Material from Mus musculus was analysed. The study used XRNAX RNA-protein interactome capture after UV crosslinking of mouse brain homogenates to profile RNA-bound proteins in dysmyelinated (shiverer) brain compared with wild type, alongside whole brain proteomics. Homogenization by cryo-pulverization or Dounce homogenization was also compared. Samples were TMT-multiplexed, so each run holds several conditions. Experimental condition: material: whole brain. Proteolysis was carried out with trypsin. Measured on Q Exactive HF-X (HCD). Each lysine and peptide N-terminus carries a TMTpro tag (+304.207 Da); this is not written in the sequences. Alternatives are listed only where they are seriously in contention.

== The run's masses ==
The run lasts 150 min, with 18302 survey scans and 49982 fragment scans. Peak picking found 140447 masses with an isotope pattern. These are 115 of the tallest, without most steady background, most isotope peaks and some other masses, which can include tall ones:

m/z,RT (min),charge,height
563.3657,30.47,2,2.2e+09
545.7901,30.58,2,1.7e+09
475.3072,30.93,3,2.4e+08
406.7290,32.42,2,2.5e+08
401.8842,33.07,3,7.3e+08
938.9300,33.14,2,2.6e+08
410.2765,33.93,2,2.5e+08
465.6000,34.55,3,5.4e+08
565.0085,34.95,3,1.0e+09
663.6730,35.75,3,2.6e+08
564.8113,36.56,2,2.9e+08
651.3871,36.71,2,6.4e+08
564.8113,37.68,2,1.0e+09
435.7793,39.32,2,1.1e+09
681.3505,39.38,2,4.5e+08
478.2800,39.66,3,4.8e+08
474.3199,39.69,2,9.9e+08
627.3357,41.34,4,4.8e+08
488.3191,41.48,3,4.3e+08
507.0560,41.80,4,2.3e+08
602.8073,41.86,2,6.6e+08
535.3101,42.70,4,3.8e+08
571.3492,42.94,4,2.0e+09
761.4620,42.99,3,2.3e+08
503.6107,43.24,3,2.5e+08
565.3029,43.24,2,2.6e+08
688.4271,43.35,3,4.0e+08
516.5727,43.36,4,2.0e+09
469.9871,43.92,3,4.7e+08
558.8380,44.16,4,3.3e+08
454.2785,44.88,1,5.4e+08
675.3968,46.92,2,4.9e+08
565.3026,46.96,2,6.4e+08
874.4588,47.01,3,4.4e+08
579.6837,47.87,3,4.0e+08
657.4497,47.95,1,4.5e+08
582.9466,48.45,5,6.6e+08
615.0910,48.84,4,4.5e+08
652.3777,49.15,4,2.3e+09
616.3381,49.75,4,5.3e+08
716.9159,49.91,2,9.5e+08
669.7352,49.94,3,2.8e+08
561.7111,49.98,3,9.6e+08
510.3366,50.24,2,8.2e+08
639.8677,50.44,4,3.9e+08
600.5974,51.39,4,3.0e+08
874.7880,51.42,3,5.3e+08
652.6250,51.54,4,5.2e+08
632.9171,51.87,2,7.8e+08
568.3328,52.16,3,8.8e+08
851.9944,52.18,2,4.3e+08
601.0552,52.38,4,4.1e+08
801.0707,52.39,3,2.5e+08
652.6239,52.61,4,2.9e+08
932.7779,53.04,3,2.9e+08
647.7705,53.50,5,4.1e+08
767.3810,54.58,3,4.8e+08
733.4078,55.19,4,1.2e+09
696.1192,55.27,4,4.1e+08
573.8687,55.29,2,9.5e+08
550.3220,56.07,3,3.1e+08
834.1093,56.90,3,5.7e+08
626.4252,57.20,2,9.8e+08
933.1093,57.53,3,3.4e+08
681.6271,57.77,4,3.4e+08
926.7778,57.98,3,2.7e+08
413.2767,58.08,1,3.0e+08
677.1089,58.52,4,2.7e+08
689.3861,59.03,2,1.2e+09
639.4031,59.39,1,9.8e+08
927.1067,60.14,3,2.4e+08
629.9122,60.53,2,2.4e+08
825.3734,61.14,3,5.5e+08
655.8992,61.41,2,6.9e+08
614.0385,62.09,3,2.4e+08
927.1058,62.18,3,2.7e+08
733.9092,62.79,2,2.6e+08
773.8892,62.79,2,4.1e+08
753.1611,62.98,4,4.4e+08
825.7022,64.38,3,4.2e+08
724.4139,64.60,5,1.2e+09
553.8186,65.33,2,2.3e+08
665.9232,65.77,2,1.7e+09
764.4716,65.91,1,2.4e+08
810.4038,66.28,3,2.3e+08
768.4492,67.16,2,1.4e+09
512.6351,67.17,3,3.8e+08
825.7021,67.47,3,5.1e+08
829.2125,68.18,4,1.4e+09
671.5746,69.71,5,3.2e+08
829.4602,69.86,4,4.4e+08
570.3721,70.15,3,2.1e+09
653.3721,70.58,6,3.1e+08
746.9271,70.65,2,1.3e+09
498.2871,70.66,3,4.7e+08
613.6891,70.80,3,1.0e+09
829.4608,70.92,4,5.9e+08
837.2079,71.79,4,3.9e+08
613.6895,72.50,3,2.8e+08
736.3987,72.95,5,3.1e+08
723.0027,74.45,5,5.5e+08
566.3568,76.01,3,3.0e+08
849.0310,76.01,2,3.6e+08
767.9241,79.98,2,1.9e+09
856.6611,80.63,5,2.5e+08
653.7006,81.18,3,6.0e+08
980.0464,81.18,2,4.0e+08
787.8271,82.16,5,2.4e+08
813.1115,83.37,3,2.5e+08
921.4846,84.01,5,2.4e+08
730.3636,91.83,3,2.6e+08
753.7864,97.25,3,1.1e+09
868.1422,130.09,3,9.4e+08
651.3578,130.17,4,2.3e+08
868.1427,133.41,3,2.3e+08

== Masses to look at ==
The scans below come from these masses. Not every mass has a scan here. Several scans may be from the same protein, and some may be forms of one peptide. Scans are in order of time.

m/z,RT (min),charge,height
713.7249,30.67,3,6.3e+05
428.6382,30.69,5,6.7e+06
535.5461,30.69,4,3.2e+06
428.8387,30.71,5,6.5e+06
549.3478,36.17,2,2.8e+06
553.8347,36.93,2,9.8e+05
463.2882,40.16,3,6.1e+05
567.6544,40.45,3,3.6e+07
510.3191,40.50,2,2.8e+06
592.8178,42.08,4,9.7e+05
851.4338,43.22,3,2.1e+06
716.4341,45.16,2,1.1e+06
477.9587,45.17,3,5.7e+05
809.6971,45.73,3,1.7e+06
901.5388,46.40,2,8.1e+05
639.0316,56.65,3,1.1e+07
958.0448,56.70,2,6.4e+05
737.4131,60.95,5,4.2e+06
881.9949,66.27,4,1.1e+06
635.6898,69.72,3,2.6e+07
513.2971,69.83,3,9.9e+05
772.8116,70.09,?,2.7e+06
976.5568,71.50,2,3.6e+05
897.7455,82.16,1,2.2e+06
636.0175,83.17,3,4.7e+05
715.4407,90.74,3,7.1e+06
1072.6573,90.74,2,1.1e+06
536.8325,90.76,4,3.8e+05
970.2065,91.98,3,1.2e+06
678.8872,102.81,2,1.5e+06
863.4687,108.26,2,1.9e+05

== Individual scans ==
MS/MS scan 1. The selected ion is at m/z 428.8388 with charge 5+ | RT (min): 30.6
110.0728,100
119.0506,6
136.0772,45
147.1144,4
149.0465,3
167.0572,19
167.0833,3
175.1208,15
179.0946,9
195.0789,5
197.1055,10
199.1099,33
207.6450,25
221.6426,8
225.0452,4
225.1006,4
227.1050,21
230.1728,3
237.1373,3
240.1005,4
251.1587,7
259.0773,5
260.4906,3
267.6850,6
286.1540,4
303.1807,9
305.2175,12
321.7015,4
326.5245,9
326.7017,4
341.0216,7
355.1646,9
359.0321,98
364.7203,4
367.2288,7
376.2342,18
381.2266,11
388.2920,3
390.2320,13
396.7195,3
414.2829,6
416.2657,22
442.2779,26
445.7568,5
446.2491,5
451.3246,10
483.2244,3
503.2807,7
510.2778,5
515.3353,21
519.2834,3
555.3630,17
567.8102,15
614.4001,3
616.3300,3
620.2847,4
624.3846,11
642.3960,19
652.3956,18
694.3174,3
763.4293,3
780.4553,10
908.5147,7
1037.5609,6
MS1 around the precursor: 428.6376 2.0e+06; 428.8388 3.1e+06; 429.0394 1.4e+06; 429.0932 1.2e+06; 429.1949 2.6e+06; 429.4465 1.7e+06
Top hit: HLSHPEPEQQHVIQR selected as M+1
Confidence: 99%
Other possibilities: -
From: Apoptotic chromatin condensation inducer in the nucleus (Acin1, Q9JIX8)
Ion assignments:
ion	m/z
imm. H	110.0728
y1+	175.1208
int SH-CO	197.1055
int PE-CO	199.1099
b1++	221.6426
int SH	225.1006
int PE	227.1050
int HV	237.1373
b4+++	260.4906
y2-NH3+	286.1540
y2+	303.1807
tag ion	305.2175
b3++	321.7015
y5++	326.7017
int PEQ	355.1646
b4-H2O++	381.2266
b4++	390.2320
a1+	414.2829
y3+	416.2657
b1+	442.2779
y7-NH3++	446.2491
int PEQQ	483.2244
b6++	503.2807
y8-H2O++	510.2778
y4+	515.3353
y8++	519.2834
b2+	555.3630
y9++	567.8102
a3+	614.4001
b8++	616.3300
int PEQQH	620.2847
b3-H2O+	624.3846
b3+	642.3960
y5+	652.3956
y6-NH3+	763.4293
y6+	780.4553
y7+	908.5147
y8+	1037.5609

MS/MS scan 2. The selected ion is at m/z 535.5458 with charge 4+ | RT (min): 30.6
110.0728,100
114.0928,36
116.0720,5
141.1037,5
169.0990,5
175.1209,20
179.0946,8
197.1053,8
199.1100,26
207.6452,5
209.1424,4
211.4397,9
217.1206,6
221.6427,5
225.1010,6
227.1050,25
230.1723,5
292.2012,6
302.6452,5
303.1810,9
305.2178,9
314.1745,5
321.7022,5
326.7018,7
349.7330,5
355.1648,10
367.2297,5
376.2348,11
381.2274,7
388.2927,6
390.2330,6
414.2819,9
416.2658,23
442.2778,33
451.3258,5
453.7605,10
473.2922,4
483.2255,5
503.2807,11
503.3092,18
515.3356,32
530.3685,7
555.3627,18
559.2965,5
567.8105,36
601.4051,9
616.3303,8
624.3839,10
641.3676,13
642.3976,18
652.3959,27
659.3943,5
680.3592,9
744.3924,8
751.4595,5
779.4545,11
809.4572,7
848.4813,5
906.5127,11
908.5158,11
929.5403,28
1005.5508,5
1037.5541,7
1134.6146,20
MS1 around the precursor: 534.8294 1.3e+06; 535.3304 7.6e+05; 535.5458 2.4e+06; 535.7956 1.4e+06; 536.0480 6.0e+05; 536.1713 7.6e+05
Top hit: HLSHPEPEQQHVIQR
Confidence: 99%
Other possibilities: -
From: Apoptotic chromatin condensation inducer in the nucleus (Acin1, Q9JIX8)
Ion assignments:
ion	m/z
imm. H	110.0728
y1+	175.1209
int SH-CO	197.1053
int PE-CO	199.1100
b1++	221.6427
int SH	225.1010
int PE	227.1050
y2+	303.1810
tag ion	305.2178
b3++	321.7022
y5++	326.7018
int PEQ	355.1648
b4-H2O++	381.2274
b4++	390.2330
a1+	414.2819
y3+	416.2658
b1+	442.2778
int PEQQ	483.2255
b6++	503.2807
y4+	515.3356
b2+	555.3627
y9-NH3++	559.2965
y9++	567.8105
b8++	616.3303
b3-H2O+	624.3839
b3+	642.3976
y5+	652.3959
b9++	680.3592
b10++	744.3924
a4+	751.4595
b4+	779.4545
y7+	908.5158
b6+	1005.5508
y8+	1037.5541
y9+	1134.6146

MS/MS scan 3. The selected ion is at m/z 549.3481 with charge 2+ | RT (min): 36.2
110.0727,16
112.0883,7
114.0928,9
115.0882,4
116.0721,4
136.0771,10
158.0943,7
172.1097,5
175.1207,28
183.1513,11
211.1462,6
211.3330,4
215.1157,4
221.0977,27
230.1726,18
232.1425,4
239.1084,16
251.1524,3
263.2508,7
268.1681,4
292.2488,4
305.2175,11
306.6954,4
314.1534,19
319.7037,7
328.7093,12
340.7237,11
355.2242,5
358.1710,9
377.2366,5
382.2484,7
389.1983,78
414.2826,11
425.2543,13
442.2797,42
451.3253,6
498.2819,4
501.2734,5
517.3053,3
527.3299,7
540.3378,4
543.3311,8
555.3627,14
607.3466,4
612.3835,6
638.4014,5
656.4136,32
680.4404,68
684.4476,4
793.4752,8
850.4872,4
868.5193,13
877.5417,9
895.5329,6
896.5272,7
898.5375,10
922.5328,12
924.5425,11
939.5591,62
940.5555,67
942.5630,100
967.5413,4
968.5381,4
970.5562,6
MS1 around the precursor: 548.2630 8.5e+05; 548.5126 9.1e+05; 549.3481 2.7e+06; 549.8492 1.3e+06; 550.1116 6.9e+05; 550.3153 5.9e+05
Top hit: HLTPLGR
Confidence: 95%
Other possibilities: -
From: Limbic system-associated membrane protein (Lsamp, Q8BLK3)
Ion assignments:
ion	m/z
imm. H	110.0727
imm. R-NH3	112.0883
y1-NH3+	158.0943
y1+	175.1207
y2-NH3+	215.1157
y2+	232.1425
int PLG	268.1681
tag ion	305.2175
y6-H2O++	319.7037
y6++	328.7093
b4++	377.2366
a1+	414.2826
y4-NH3+	425.2543
b1+	442.2797
prec-H2O++	540.3378
y5+	543.3311
b2+	555.3627
b3-H2O+	638.4014
b3+	656.4136

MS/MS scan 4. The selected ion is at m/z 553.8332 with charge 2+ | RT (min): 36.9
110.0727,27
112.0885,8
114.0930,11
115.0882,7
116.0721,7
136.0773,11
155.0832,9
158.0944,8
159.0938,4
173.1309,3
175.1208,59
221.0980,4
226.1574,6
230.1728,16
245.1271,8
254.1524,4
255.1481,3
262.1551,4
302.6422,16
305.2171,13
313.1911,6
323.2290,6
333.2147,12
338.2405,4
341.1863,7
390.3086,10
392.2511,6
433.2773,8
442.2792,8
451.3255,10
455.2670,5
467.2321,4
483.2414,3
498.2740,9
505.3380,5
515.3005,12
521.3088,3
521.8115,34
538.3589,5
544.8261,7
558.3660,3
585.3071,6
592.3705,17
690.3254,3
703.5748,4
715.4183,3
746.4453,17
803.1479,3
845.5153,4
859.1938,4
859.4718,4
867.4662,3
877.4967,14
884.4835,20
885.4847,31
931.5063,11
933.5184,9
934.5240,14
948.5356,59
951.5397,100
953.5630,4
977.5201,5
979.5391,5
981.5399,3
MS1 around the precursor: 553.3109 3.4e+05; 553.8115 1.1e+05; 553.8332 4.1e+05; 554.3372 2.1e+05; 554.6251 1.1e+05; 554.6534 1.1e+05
Top hit: SLSPGVSR
Confidence: 99%
Other possibilities: -
From: Apoptotic chromatin condensation inducer in the nucleus (Acin1, Q9JIX8)
Ion assignments:
ion	m/z
imm. R-NH3	112.0885
y1-NH3+	158.0944
y1+	175.1208
y2-NH3+	245.1271
int PGV	254.1524
y2+	262.1551
tag ion	305.2171
int SPGV	341.1863
b1+	392.2511
y5-NH3+	498.2740
b2+	505.3380
y5+	515.3005
prec-H2O++	544.8261
y6-NH3+	585.3071
b3+	592.3705
y7+	715.4183
b5+	746.4453
b6+	845.5153

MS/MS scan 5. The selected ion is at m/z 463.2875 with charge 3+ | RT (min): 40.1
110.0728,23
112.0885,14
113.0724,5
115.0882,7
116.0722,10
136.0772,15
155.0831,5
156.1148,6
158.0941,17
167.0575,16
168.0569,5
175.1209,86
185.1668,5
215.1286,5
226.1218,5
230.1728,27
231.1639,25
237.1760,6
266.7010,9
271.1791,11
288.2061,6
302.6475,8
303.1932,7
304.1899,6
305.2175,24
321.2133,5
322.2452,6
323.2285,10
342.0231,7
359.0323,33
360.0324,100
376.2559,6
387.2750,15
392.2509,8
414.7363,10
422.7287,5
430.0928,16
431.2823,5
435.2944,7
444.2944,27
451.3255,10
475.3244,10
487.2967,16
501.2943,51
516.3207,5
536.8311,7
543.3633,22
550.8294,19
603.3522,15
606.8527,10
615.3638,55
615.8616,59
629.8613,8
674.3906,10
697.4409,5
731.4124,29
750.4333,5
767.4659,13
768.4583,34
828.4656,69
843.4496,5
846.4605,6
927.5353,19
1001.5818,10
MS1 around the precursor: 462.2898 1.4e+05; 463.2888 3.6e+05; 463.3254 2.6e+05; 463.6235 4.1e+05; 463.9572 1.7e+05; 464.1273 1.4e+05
Top hit: RVPGASEVIR
Confidence: 99%
Other possibilities: -
From: Neurexin-3 (Nrxn3, Q6P9K9)
Ion assignments:
ion	m/z
imm. R-NH3	112.0885
int PG	155.0831
y1-NH3+	158.0941
y1+	175.1209
int PGA	226.1218
b1++	231.1639
y2-NH3+	271.1791
y2+	288.2061
tag ion	305.2175
y3+	387.2750
y8++	414.7363
b7++	501.2943
y4+	516.3207
b2-NH3+	543.3633
b8++	550.8294
y5+	603.3522
y6+	674.3906
b4-NH3+	697.4409
y7+	731.4124
y8+	828.4656
y9+	927.5353
b7+	1001.5818

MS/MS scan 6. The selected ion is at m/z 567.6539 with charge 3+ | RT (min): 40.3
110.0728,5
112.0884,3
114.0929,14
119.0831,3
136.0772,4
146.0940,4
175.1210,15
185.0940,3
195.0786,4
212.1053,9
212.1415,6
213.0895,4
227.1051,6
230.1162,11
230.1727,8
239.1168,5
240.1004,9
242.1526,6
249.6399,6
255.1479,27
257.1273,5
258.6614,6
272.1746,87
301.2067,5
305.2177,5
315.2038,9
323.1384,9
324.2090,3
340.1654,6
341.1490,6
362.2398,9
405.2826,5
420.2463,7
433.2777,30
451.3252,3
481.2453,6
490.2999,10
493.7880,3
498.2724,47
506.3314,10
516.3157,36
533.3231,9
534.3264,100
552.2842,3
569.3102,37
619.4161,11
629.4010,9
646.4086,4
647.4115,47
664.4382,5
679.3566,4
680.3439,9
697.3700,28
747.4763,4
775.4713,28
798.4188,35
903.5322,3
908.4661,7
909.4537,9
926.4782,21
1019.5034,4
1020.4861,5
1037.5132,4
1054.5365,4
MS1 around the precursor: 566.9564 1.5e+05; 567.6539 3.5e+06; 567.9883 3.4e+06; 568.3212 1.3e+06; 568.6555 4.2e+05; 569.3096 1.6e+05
Top hit: GATLQQTQAPEPR
Confidence: 75%
Other possibilities: -
Ion assignments:
ion	m/z
imm. R-NH3	112.0884
y1+	175.1210
int QT-H2O	212.1053
int PE	227.1051
int QT	230.1162
int LQ	242.1526
y4++	249.6399
y2-NH3+	255.1479
int QQ	257.1273
y2+	272.1746
tag ion	305.2177
b1+	362.2398
a2+	405.2826
b2+	433.2777
y4-NH3+	481.2453
y4+	498.2724
a3+	506.3314
b3-H2O+	516.3157
b3+	534.3264
y5-NH3+	552.2842
y5+	569.3102
a4+	619.4161
b4-H2O+	629.4010
b4+	647.4115
y6-H2O+	679.3566
y6-NH3+	680.3439
y6+	697.3700
a5+	747.4763
b5+	775.4713
y7+	798.4188
b6+	903.5322
y8-H2O+	908.4661
y8-NH3+	909.4537
y8+	926.4782
y9-NH3+	1037.5132
y9+	1054.5365

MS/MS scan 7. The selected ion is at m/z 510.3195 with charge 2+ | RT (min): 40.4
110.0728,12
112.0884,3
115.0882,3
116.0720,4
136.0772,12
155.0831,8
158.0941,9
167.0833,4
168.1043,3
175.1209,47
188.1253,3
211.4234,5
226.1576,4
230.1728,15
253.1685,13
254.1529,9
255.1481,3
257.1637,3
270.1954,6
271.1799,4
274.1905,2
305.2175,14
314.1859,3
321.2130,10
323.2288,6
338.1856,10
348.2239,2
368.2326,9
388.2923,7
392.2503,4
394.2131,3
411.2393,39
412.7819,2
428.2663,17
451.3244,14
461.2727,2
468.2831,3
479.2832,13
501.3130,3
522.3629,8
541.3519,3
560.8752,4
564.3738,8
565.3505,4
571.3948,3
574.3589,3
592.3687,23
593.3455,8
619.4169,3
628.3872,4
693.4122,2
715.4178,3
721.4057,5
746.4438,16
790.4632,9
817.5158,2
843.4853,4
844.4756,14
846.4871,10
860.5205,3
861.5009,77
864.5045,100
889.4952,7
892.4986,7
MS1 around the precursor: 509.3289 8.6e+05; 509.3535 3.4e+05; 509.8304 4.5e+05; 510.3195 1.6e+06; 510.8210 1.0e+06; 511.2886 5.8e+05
Top hit: SSLPGVR
Confidence: 95%
Other possibilities: -
From: Neurocan core protein (Ncan, P55066)
Ion assignments:
ion	m/z
imm. R-NH3	112.0884
y1-NH3+	158.0941
y1+	175.1209
int PGV	254.1529
y2-NH3+	257.1637
y5++	271.1799
y2+	274.1905
tag ion	305.2175
y3-NH3+	314.1859
b1+	392.2503
y4-NH3+	411.2393
y4+	428.2663
b2-H2O+	461.2727
b2+	479.2832
prec-H2O++	501.3130
y5+	541.3519
a3+	564.3738
b3-H2O+	574.3589
b3+	592.3687
y6+	628.3872
b5+	746.4438

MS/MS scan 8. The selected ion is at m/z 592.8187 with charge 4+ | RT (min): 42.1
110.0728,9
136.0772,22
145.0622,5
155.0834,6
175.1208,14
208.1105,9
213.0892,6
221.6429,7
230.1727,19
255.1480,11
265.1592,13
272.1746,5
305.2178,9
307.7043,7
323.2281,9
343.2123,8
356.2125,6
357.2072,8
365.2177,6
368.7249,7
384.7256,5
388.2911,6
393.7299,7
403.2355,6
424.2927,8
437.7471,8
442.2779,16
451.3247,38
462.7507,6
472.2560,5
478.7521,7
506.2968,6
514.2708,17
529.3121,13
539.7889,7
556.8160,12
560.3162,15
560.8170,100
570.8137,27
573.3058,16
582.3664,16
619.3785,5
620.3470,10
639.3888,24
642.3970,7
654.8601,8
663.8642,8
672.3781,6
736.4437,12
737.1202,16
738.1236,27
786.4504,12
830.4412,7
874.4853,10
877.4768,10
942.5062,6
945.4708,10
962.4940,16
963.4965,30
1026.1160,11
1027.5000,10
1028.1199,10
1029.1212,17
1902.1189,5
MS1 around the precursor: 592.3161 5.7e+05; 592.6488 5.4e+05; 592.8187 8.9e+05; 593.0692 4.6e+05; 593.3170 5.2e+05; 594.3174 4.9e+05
Top hit: HRDGGEALVSPDGTVTEAPR
Confidence: 99%
Other possibilities: -
From: Putative adenosylhomocysteinase 3 (Ahcyl2, Q68FL4)
Ion assignments:
ion	m/z
imm. H	110.0728
y1+	175.1208
b1++	221.6429
y2-NH3+	255.1480
y2+	272.1746
tag ion	305.2178
y3+	343.2123
b3++	357.2072
b1+	442.2779
y4+	472.2560
b6++	478.7521
b7++	514.2708
b8++	570.8137
y5+	573.3058
b9++	620.3470
b10-H2O++	654.8601
b10++	663.8642
y6+	672.3781
y8+	830.4412
y9+	945.4708

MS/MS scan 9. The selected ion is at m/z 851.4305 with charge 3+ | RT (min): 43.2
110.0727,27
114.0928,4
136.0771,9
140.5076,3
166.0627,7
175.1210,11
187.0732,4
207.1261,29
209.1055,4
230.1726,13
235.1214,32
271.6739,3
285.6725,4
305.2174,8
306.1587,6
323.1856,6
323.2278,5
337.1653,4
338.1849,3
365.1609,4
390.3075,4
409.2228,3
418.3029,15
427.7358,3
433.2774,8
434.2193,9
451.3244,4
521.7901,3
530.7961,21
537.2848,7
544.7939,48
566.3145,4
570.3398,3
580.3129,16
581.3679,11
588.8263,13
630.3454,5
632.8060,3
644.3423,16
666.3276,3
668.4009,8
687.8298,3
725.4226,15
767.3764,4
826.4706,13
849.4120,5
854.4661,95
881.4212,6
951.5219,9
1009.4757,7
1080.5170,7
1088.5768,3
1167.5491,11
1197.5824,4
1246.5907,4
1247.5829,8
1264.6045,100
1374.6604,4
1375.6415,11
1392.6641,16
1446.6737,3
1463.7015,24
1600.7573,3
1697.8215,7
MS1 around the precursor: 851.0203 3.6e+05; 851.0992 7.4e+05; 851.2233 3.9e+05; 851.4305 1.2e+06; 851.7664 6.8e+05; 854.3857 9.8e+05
Top hit: LYSGEPHAQPSAQNTEQAYR selected as M+1
Confidence: 99%
Other possibilities: -
From: NAC-alpha domain-containing protein 1 (Nacad, Q5SWP3)
Ion assignments:
ion	m/z
imm. H	110.0727
imm. Y	136.0771
y1+	175.1210
int GE	187.0732
int PH-CO	207.1261
int HA	209.1055
int PH	235.1214
tag ion	305.2174
int PHA	306.1587
int HAQ	337.1653
y2+	338.1849
a1+	390.3075
y3+	409.2228
b1+	418.3029
int PHAQ	434.2193
y4+	537.2848
b7++	544.7939
b8++	580.3129
b2+	581.3679
y11++	632.8060
b9++	644.3423
y5+	666.3276
b3+	668.4009
y12-H2O++	687.8298
b4+	725.4226
y6+	767.3764
a5+	826.4706
y15++	849.4120
b5+	854.4661
y7+	881.4212
b6+	951.5219
y8+	1009.4757
y9+	1080.5170
b7+	1088.5768
y10+	1167.5491
y11-H2O+	1246.5907
y11-NH3+	1247.5829
y11+	1264.6045
y12-H2O+	1374.6604
y12-NH3+	1375.6415
y12+	1392.6641
y13-NH3+	1446.6737
y13+	1463.7015
y14+	1600.7573
y15+	1697.8215

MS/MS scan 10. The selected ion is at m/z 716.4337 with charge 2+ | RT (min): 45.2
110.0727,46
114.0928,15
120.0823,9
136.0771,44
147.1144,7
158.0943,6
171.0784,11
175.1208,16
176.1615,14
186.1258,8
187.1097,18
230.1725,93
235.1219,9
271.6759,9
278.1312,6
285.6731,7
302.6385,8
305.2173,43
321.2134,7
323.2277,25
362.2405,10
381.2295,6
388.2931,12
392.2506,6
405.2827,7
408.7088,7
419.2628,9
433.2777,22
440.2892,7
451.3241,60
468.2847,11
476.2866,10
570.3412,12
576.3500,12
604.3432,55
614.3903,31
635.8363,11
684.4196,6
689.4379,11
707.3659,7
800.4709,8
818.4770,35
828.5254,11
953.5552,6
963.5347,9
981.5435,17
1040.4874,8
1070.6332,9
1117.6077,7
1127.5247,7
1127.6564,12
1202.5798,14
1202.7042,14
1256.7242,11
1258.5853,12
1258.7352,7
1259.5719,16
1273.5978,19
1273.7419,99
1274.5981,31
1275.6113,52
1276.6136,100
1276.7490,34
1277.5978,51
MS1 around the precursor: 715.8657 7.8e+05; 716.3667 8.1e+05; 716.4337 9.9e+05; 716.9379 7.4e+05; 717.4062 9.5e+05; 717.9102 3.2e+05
Top hit: GGGQITYK
Confidence: 98%
Other possibilities: -
From: Neurexin-1 (Nrxn1, Q9CS84)
Ion assignments:
ion	m/z
imm. Y	136.0771
tag ion	305.2173
b1+	362.2405
b2+	419.2628
y1+	451.3241
b3+	476.2866
a4+	576.3500
b4+	604.3432
y2+	614.3903
b6-H2O+	800.4709
b6+	818.4770
y4+	828.5254
a7+	953.5552
b7-H2O+	963.5347
b7+	981.5435
y7+	1070.6332

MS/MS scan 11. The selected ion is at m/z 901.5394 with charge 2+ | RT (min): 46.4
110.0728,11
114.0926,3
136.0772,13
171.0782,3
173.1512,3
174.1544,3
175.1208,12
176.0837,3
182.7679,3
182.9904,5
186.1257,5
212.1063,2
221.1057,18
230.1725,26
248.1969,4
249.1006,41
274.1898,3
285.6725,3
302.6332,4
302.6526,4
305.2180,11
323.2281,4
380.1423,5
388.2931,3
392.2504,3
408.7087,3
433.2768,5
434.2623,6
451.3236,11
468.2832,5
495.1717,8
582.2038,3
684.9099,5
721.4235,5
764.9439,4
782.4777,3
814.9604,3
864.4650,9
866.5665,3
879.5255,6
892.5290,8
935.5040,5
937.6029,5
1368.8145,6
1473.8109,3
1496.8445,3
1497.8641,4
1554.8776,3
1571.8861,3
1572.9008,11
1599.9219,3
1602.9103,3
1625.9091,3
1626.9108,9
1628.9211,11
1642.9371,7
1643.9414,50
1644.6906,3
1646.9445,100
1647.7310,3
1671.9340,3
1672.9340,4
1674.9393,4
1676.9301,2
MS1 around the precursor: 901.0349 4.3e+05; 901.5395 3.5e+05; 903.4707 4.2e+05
Top hit: EKAPTFSASVR selected as M+1
Confidence: 70%
Other possibilities: -
From: Apoptotic chromatin condensation inducer in the nucleus (Acin1, Q9JIX8), if the peptide is right
Ion assignments:
ion	m/z
y1+	175.1208
y2+	274.1898
tag ion	305.2180
b1+	434.2623
y8+	864.4650
b2+	866.5665
prec-NH3++	892.5290
y9+	935.5040
b3+	937.6029

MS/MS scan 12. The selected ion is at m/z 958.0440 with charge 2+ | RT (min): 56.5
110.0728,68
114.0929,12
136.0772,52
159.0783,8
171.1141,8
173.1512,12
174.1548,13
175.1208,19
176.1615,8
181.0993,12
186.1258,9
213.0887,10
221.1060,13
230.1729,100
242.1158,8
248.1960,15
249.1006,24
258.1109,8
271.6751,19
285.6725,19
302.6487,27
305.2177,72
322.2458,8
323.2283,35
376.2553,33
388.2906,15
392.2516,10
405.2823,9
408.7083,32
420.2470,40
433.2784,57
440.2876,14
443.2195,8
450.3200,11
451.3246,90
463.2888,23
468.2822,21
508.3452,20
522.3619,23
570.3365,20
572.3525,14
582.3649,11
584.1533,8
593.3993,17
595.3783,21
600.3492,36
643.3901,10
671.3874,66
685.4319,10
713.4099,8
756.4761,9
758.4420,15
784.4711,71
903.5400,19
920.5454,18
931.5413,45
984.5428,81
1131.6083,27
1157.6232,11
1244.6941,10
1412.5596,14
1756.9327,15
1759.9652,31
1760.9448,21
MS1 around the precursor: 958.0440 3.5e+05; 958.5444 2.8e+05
Top hit: ASHALFPEYSGK
Confidence: 99%
Other possibilities: -
From: a variant or close relative of Apoptotic chromatin condensation inducer in the nucleus (Acin1, Q9JIX8)
Ion assignments:
ion	m/z
imm. H	110.0728
imm. Y	136.0772
tag ion	305.2177
b1+	376.2553
y1+	451.3246
b2+	463.2888
y2+	508.3452
a3+	572.3525
y3+	595.3783
b3+	600.3492
a4+	643.3901
b4+	671.3874
a5+	756.4761
y4+	758.4420
b5+	784.4711
a6+	903.5400
b6+	931.5413
y6+	984.5428
y7+	1131.6083
y8+	1244.6941

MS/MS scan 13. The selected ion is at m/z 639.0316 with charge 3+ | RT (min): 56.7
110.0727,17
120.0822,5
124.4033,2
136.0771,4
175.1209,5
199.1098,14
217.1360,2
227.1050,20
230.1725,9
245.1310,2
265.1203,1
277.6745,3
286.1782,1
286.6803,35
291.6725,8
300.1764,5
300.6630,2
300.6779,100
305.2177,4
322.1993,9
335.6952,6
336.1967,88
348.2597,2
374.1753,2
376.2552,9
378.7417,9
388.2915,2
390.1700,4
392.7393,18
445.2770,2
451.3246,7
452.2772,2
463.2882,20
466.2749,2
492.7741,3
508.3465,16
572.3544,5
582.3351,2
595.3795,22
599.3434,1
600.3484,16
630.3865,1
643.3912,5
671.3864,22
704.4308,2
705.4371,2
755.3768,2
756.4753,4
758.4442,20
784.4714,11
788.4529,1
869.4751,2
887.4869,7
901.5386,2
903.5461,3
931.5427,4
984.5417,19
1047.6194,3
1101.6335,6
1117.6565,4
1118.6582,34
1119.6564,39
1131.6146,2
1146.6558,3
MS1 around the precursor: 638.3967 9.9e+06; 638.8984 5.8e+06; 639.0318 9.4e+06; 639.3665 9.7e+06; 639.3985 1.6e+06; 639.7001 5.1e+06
The same neutral mass as scan 12, at another charge and at about the same time. Recurring here: scan 12's b5+, b6+, y1+, y2+, y3+, y4+, y6+ and y7+.
Top hit: ASHALFPEYSGK
Confidence: 99%
Other possibilities: -
From: a variant or close relative of Apoptotic chromatin condensation inducer in the nucleus (Acin1, Q9JIX8)
Ion assignments:
ion	m/z
imm. H	110.0727
imm. F	120.0822
imm. Y	136.0771
int PE-CO	199.1098
int FP-CO	217.1360
int PE	227.1050
int FP	245.1310
b3-H2O++	291.6725
b3++	300.6779
tag ion	305.2177
b4++	336.1967
a1+	348.2597
int FPE	374.1753
b1+	376.2552
int PEY	390.1700
b5++	392.7393
b2-H2O+	445.2770
y1+	451.3246
b2+	463.2882
b6++	466.2749
y6++	492.7741
y2+	508.3465
a3+	572.3544
b3-H2O+	582.3351
y3+	595.3795
b3+	600.3484
a4+	643.3912
b4+	671.3864
a5+	756.4753
y4+	758.4442
b5+	784.4714
y5-H2O+	869.4751
y5+	887.4869
a6+	903.5461
b6+	931.5427
y6+	984.5417
y7+	1131.6146

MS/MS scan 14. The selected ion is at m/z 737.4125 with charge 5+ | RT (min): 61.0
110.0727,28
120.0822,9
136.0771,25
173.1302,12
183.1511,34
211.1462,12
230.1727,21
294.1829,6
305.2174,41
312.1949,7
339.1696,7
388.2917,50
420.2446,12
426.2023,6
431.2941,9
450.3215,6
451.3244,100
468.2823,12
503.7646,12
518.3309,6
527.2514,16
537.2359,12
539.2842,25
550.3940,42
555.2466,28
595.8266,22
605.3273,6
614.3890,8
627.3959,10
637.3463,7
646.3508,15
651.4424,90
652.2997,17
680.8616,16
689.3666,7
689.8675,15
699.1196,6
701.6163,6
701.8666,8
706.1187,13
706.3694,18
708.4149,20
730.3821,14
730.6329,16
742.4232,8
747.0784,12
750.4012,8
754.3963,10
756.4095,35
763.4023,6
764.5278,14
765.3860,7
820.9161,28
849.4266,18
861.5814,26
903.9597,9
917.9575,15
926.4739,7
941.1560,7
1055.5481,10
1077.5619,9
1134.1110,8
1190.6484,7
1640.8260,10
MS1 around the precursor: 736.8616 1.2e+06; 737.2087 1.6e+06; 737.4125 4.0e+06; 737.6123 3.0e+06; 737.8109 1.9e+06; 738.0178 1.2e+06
Top hit: RSEAEEAITSFN[+0.9840]GHKPPGSSEPITVK selected as M+1
Confidence: 90%
Other possibilities: -
From: ELAV-like protein 1 (Elavl1, P70372)
Ion assignments:
ion	m/z
imm. H	110.0727
imm. F	120.0822
int PI-CO	183.1511
int PI	211.1462
int PIT-H2O	294.1829
tag ion	305.2174
int PIT	312.1949
int PPGS	339.1696
int PPGSS	426.2023
y5++	431.2941
y1+	451.3244
b6++	503.7646
b7++	539.2842
y2+	550.3940
int PPGSSE	555.2466
b8++	595.8266
int GHK	627.3959
b9-H2O++	637.3463
b9++	646.3508
y3+	651.4424
b10-H2O++	680.8616
b10++	689.8675
y11++	708.4149
int N[+0.9840]GHK	742.4232
b11-H2O++	754.3963
b15+++	756.4095
b11++	763.4023
y4+	764.5278
b12++	820.9161
b13++	849.4266
y5+	861.5814
b14++	917.9575
b21+++	941.1560
b7+	1077.5619
b15++	1134.1110
b8+	1190.6484
b12+	1640.8260

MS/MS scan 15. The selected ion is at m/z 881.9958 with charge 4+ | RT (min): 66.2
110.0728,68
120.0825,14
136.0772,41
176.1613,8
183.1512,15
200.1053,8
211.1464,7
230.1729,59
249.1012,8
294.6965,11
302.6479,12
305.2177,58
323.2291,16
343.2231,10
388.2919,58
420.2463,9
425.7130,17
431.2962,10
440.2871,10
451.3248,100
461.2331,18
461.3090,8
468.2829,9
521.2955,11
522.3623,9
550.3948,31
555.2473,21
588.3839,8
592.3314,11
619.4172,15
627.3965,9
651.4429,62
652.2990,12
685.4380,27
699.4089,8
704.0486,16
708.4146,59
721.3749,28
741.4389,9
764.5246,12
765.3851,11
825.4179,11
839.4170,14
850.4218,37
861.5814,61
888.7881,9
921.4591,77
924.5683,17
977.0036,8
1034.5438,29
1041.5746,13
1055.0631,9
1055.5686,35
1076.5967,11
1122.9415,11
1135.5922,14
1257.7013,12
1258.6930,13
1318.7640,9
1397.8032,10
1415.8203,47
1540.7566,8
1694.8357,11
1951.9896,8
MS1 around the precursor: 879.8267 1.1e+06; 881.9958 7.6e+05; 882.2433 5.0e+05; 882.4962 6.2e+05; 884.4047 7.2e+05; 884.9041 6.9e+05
Top hit: SEAEEAITSFNGHKPPGSSEPITVK
Confidence: 99%
Other possibilities: -
From: ELAV-like protein 1 (Elavl1, P70372)
Ion assignments:
ion	m/z
imm. H	110.0728
imm. F	120.0825
int PI-CO	183.1512
int PI	211.1464
tag ion	305.2177
y5++	431.2962
y1+	451.3248
b2+	521.2955
y2+	550.3948
int PPGSSE	555.2473
b3+	592.3314
int GHK	627.3965
y3+	651.4429
y11-H2O++	699.4089
b14+++	704.0486
y11++	708.4146
b4+	721.3749
int NGHK	741.4389
y4+	764.5246
b13++	839.4170
b5+	850.4218
y5+	861.5814
b20+++	888.7881
b6+	921.4591
y12++	924.5683
b7+	1034.5438
b14++	1055.5686
b8+	1135.5922
y10+	1318.7640
y11-H2O+	1397.8032
y11+	1415.8203
b12+	1540.7566

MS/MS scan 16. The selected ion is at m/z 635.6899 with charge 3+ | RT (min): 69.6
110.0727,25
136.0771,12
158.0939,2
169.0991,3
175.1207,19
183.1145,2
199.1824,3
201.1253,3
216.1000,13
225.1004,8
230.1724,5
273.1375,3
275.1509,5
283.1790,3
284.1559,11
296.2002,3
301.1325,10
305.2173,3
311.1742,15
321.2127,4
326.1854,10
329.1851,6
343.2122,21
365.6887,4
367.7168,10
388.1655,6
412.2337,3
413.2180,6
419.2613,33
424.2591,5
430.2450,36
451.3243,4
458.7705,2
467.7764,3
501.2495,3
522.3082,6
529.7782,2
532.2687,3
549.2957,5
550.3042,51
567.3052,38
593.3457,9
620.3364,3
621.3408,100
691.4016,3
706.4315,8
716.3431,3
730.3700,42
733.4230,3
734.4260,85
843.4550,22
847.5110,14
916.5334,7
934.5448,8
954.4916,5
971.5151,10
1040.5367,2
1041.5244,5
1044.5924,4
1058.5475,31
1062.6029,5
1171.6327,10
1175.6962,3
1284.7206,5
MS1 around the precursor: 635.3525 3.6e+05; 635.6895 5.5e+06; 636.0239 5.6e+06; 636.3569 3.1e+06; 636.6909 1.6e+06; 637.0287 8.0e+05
Top hit: NMALLSQLYHSPAR
Confidence: 99%
Other possibilities: -
From: ELAV-like protein 1 (Elavl1, P70372)
Ion assignments:
ion	m/z
imm. H	110.0727
imm. Y	136.0771
y1-NH3+	158.0939
int PA	169.0991
y1+	175.1207
int LS-H2O	183.1145
int LS	201.1253
int SQ	216.1000
int HS	225.1004
int YH-CO	273.1375
y5-H2O++	275.1509
y5++	284.1559
int YH	301.1325
tag ion	305.2173
int LSQ-H2O	311.1742
y3-NH3+	326.1854
int LSQ	329.1851
y3+	343.2122
y6++	365.6887
int YHS	388.1655
y4-H2O+	412.2337
y4-NH3+	413.2180
b1+	419.2613
y4+	430.2450
int LYHS	501.2495
a2+	522.3082
y9++	529.7782
y5-H2O+	549.2957
b2+	550.3042
y5+	567.3052
a3+	593.3457
b3+	621.3408
a4+	706.4315
y6+	730.3700
b4+	734.4260
y7+	843.4550
b5+	847.5110
b6-H2O+	916.5334
b6+	934.5448
y8-NH3+	954.4916
y8+	971.5151
y9-H2O+	1040.5367
y9-NH3+	1041.5244
b7-H2O+	1044.5924
y9+	1058.5475
b7+	1062.6029
y10+	1171.6327
b8+	1175.6962
y11+	1284.7206

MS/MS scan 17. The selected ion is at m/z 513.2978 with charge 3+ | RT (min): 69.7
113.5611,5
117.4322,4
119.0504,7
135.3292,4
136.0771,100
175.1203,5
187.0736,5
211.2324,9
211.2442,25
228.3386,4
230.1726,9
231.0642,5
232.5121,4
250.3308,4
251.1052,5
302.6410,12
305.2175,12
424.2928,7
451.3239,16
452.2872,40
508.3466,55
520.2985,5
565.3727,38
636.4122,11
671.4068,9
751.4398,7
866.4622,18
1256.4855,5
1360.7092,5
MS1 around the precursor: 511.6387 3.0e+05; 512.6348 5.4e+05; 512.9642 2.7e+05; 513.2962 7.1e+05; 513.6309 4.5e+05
Top hit: unidentified

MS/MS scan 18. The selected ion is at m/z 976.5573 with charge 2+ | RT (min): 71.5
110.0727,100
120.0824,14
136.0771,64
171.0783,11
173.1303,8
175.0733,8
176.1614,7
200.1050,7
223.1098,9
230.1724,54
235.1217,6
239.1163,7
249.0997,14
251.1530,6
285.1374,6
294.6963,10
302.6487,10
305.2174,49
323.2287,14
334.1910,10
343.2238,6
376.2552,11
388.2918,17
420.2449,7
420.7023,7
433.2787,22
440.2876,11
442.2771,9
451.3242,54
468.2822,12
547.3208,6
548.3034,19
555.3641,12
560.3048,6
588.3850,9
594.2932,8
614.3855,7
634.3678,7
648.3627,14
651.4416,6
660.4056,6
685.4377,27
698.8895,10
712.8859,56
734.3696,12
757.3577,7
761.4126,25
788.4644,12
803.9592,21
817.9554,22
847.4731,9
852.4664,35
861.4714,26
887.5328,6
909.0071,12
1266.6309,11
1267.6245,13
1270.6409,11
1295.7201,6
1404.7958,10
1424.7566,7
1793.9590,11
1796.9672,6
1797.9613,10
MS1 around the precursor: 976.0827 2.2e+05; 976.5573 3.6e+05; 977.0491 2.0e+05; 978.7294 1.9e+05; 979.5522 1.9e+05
Top hit: QDGEKEEPLSIV
Confidence: 99%
Other possibilities: -
From: High mobility group nucleosome-binding domain-containing protein 5 (Hmgn5, Q9JL35)
Ion assignments:
ion	m/z
tag ion	305.2174
b1+	433.2787
b2+	548.3034
b6++	648.3627
b7++	712.8859
b4+	734.3696
b8++	761.4126
b9++	817.9554
b10-H2O++	852.4664
b10++	861.4714
b11-H2O++	909.0071
b6+	1295.7201
y10+	1404.7958
b7+	1424.7566

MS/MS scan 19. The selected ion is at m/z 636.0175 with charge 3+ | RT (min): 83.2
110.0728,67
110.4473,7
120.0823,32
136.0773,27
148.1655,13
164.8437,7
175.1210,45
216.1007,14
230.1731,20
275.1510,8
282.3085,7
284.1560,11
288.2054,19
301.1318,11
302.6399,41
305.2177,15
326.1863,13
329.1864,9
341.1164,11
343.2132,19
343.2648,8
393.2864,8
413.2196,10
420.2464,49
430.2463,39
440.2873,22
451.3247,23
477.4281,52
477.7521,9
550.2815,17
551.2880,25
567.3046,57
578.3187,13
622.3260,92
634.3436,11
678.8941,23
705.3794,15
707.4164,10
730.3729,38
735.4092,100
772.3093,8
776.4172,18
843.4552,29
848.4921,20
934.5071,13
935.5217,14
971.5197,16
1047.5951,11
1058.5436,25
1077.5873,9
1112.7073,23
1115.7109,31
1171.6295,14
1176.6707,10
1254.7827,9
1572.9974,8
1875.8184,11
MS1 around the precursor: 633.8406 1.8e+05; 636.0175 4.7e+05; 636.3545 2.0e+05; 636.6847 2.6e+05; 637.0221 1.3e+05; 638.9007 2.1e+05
Compared with scan 16, the neutral mass is about 0.98 Da heavier. The peaks in common include scan 16's y4+, y5+, y5++, y6+, y7+, y8+, y9+ and y10+. Shifted by that mass: scan 16's b1+ to 420.2464, b2+ to 551.2880, b3+ to 622.3260, b4+ to 735.4092, b5+ to 848.4921.
Top hit: N[+0.9840]MALLSQLYHSPAR
Confidence: 99%
Other possibilities: -
From: ELAV-like protein 1 (Elavl1, P70372)
Ion assignments:
ion	m/z
imm. H	110.0728
imm. Y	136.0773
y1+	175.1210
int SQ	216.1007
y5-H2O++	275.1510
y5++	284.1560
int YH	301.1318
tag ion	305.2177
y3-NH3+	326.1863
int LSQ	329.1864
y3+	343.2132
y4-NH3+	413.2196
b1+	420.2464
y4+	430.2463
y8-NH3++	477.7521
y5-NH3+	550.2815
b2+	551.2880
y5+	567.3046
b3+	622.3260
y11-NH3++	634.3436
a4+	707.4164
y6+	730.3729
b4+	735.4092
y7+	843.4552
b5+	848.4921
b6+	935.5217
y8+	971.5197
y9+	1058.5436
y10+	1171.6295
b8+	1176.6707

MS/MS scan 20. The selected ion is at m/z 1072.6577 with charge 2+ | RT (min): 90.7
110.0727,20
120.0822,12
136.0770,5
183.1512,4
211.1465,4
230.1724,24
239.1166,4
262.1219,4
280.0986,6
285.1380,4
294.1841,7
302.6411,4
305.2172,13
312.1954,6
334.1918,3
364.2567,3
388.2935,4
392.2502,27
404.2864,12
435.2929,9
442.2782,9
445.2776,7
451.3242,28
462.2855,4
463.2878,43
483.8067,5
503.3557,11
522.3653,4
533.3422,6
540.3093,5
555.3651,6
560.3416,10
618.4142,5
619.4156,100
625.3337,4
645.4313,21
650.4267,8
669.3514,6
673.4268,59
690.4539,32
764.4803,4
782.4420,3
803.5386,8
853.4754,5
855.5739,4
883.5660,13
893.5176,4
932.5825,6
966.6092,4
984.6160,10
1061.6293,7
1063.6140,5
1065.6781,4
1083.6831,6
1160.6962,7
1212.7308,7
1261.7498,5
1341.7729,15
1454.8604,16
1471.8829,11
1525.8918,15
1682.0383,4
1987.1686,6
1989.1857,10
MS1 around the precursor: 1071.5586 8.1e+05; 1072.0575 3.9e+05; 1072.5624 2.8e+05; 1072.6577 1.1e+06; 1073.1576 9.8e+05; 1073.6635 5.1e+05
Top hit: SAPLPLTVEELAPAK
Confidence: 99%
Other possibilities: -
From: a variant or close relative of Apoptotic chromatin condensation inducer in the nucleus (Acin1, Q9JIX8)
Ion assignments:
ion	m/z
int PL-CO	183.1512
int PL	211.1465
int PLT-H2O	294.1841
tag ion	305.2172
int PLT	312.1954
a1+	364.2567
b1+	392.2502
a2+	435.2929
b2-H2O+	445.2776
y1+	451.3242
b2+	463.2878
y2+	522.3653
int PLTVE	540.3093
b3+	560.3416
y3+	619.4156
a4+	645.4313
int PLTVEE	669.3514
b4+	673.4268
y4+	690.4539
y5+	803.5386
a6+	855.5739
b6+	883.5660
y6+	932.5825
b7-H2O+	966.6092
b7+	984.6160
y7+	1061.6293
b8-H2O+	1065.6781
b8+	1083.6831
y8+	1160.6962
b9+	1212.7308
y9+	1261.7498
b10+	1341.7729
b11+	1454.8604
y11+	1471.8829
b12+	1525.8918

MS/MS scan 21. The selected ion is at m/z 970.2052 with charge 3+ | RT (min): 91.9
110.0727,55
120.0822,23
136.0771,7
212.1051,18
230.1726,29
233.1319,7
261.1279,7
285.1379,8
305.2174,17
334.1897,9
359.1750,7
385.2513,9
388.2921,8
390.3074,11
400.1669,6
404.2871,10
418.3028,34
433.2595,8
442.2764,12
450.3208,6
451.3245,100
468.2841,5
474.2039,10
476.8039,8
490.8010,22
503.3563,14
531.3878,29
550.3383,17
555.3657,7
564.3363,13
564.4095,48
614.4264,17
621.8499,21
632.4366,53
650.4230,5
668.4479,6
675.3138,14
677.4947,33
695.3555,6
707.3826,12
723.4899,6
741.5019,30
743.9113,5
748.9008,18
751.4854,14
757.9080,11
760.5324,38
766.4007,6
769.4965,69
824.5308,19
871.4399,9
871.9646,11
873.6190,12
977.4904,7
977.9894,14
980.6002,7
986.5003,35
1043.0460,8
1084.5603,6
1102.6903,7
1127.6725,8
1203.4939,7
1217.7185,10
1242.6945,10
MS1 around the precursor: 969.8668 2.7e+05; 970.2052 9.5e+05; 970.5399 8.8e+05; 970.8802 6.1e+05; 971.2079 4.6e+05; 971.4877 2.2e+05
Top hit: IITHPNFN[+0.9840]GNTLDNDIM[+15.9949]LIK
Confidence: 99%
Other possibilities: -
From: Trypsin (P00761, Sus scrofa), a common contaminant
Ion assignments:
ion	m/z
imm. H	110.0727
imm. F	120.0822
int PN	212.1051
int IM[+15.9949]-CO	233.1319
int IM[+15.9949]	261.1279
tag ion	305.2174
int PNF	359.1750
b4++	385.2513
a1+	390.3074
b1+	418.3028
y1+	451.3245
int PNFN[+0.9840]	474.2039
b6++	490.8010
b2+	531.3878
b7++	564.3363
y2+	564.4095
b3-H2O+	614.4264
b8++	621.8499
b3+	632.4366
y3+	677.4947
b10++	707.3826
a4+	741.5019
b11-H2O++	748.9008
b4-H2O+	751.4854
b11++	757.9080
y4-CH4SO+	760.5324
b4+	769.4965
y4+	824.5308
b13++	871.9646
y5-CH4SO+	873.6190
b15-H2O++	977.4904
b15-NH3++	977.9894
b6+	980.6002
b15++	986.5003
b16++	1043.0460
y7-CH4SO+	1102.6903
b7+	1127.6725
y8-CH4SO+	1217.7185
b8+	1242.6945

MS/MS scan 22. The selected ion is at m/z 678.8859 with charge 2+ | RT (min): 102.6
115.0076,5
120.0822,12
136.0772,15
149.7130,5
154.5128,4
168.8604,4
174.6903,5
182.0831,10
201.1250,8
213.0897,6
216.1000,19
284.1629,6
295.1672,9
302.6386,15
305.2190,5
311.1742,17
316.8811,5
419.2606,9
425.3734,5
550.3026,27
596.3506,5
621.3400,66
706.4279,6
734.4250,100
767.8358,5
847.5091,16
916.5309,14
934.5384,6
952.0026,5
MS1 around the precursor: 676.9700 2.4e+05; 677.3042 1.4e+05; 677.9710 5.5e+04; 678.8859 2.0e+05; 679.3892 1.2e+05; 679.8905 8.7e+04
Compared with scan 16, the neutral mass is about 548.29 Da lighter. The peaks in common include that scan's b1+, b2+, b3+, b4+, b5+ and b6+. Shifted by that mass: that scan's y6+ to 182.0831 (y1+ here), y7+ to 295.1672 (y2+ here).
Top hit: NMALLSQLY
Confidence: 99%
Other possibilities: -
From: ELAV-like protein 1 (Elavl1, P70372)
Ion assignments:
ion	m/z
imm. Y	136.0772
y1+	182.0831
int LS	201.1250
int SQ	216.1000
y2+	295.1672
tag ion	305.2190
b1+	419.2606
b2+	550.3026
b3+	621.3400
a4+	706.4279
b4+	734.4250
b5+	847.5091
b6-H2O+	916.5309
b6+	934.5384

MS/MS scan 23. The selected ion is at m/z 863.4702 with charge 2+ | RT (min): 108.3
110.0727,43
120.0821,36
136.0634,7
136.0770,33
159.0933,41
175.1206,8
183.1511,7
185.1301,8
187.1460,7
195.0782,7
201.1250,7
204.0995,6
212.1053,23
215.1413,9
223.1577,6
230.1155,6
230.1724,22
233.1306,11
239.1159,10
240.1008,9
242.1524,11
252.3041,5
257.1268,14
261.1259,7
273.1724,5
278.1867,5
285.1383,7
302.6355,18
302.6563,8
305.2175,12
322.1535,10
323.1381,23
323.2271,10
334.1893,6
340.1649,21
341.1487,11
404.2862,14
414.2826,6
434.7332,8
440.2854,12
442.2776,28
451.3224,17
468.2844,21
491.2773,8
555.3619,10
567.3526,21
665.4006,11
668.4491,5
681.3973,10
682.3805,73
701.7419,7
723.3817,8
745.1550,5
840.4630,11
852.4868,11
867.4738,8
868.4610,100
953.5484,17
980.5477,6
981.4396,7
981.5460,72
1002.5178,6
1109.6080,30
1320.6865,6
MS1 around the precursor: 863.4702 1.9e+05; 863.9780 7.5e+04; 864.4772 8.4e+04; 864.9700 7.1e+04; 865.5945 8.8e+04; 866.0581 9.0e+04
Top hit: YVN[+0.9840]WIQQTIAAN
Confidence: 99%
Other possibilities: -
From: Trypsin (P00761, Sus scrofa), a common contaminant
Ion assignments:
ion	m/z
imm. Y	136.0770
imm. W	159.0933
int IA	185.1301
int TI-CO	187.1460
y2+	204.0995
int QT-H2O	212.1053
int TI	215.1413
int QT	230.1155
int IQ	242.1524
y3-H2O+	257.1268
tag ion	305.2175
a1+	440.2854
b1+	468.2844
b2+	567.3526
b3+	682.3805
y8-H2O+	840.4630
b4+	868.4610
a5+	953.5484
b5+	981.5460
b6+	1109.6080

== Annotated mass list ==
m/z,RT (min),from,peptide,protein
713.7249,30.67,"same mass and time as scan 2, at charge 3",HLSHPEPEQQHVIQR,Acin1
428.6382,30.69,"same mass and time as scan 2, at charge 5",HLSHPEPEQQHVIQR,Acin1
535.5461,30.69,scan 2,HLSHPEPEQQHVIQR,Acin1
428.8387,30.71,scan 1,HLSHPEPEQQHVIQR selected as M+1,Acin1
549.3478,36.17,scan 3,HLTPLGR,Lsamp
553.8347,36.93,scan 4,SLSPGVSR,Acin1
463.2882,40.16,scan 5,RVPGASEVIR,Nrxn3
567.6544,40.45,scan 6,GATLQQTQAPEPR (uncertain),-
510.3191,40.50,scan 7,SSLPGVR,Ncan
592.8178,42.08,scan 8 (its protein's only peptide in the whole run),HRDGGEALVSPDGTVTEAPR,Ahcyl2 (rests on one peptide)
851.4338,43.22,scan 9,LYSGEPHAQPSAQNTEQAYR selected as M+1,Nacad
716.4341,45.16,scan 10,GGGQITYK,Nrxn1
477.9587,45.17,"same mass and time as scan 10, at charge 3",GGGQITYK,Nrxn1
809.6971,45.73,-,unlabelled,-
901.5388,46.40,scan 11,EKAPTFSASVR selected as M+1 (uncertain),"Acin1, if the peptide is right"
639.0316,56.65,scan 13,ASHALFPEYSGK,a variant or close relative of Acin1
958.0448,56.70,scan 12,ASHALFPEYSGK,a variant or close relative of Acin1
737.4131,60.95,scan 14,RSEAEEAITSFN[+0.9840]GHKPPGSSEPITVK selected as M+1,Elavl1
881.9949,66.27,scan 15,SEAEEAITSFNGHKPPGSSEPITVK,Elavl1
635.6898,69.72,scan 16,NMALLSQLYHSPAR,Elavl1
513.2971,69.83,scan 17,unlabelled,-
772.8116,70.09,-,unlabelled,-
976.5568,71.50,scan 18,QDGEKEEPLSIV,Hmgn5
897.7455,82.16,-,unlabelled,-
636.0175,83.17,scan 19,N[+0.9840]MALLSQLYHSPAR,Elavl1
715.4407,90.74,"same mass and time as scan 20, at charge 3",SAPLPLTVEELAPAK,a variant or close relative of Acin1
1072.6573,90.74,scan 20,SAPLPLTVEELAPAK,a variant or close relative of Acin1
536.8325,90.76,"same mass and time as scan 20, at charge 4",SAPLPLTVEELAPAK,a variant or close relative of Acin1
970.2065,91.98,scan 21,IITHPNFN[+0.9840]GNTLDNDIM[+15.9949]LIK,"Trypsin (P00761) of Sus scrofa, a contaminant"
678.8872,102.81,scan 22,NMALLSQLY,Elavl1
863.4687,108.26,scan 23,YVN[+0.9840]WIQQTIAAN,"Trypsin (P00761) of Sus scrofa, a contaminant"

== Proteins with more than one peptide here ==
- Scans 1, 2, 4, 12, 13 and 20: 4 peptides of Apoptotic chromatin condensation inducer in the nucleus (Acin1, Q9JIX8) or of its close relatives. Scan 11 may belong here too.
- Scans 14, 15, 16, 19 and 22: 4 peptides of ELAV-like protein 1 (Elavl1, P70372). These scans cover residues 157-182 and 192-205 of its 326 residues.
- Scans 21 and 23: 2 peptides of Trypsin (P00761, Sus scrofa), a common contaminant. These scans cover residues 78-97 and 220-231 of its 231 residues.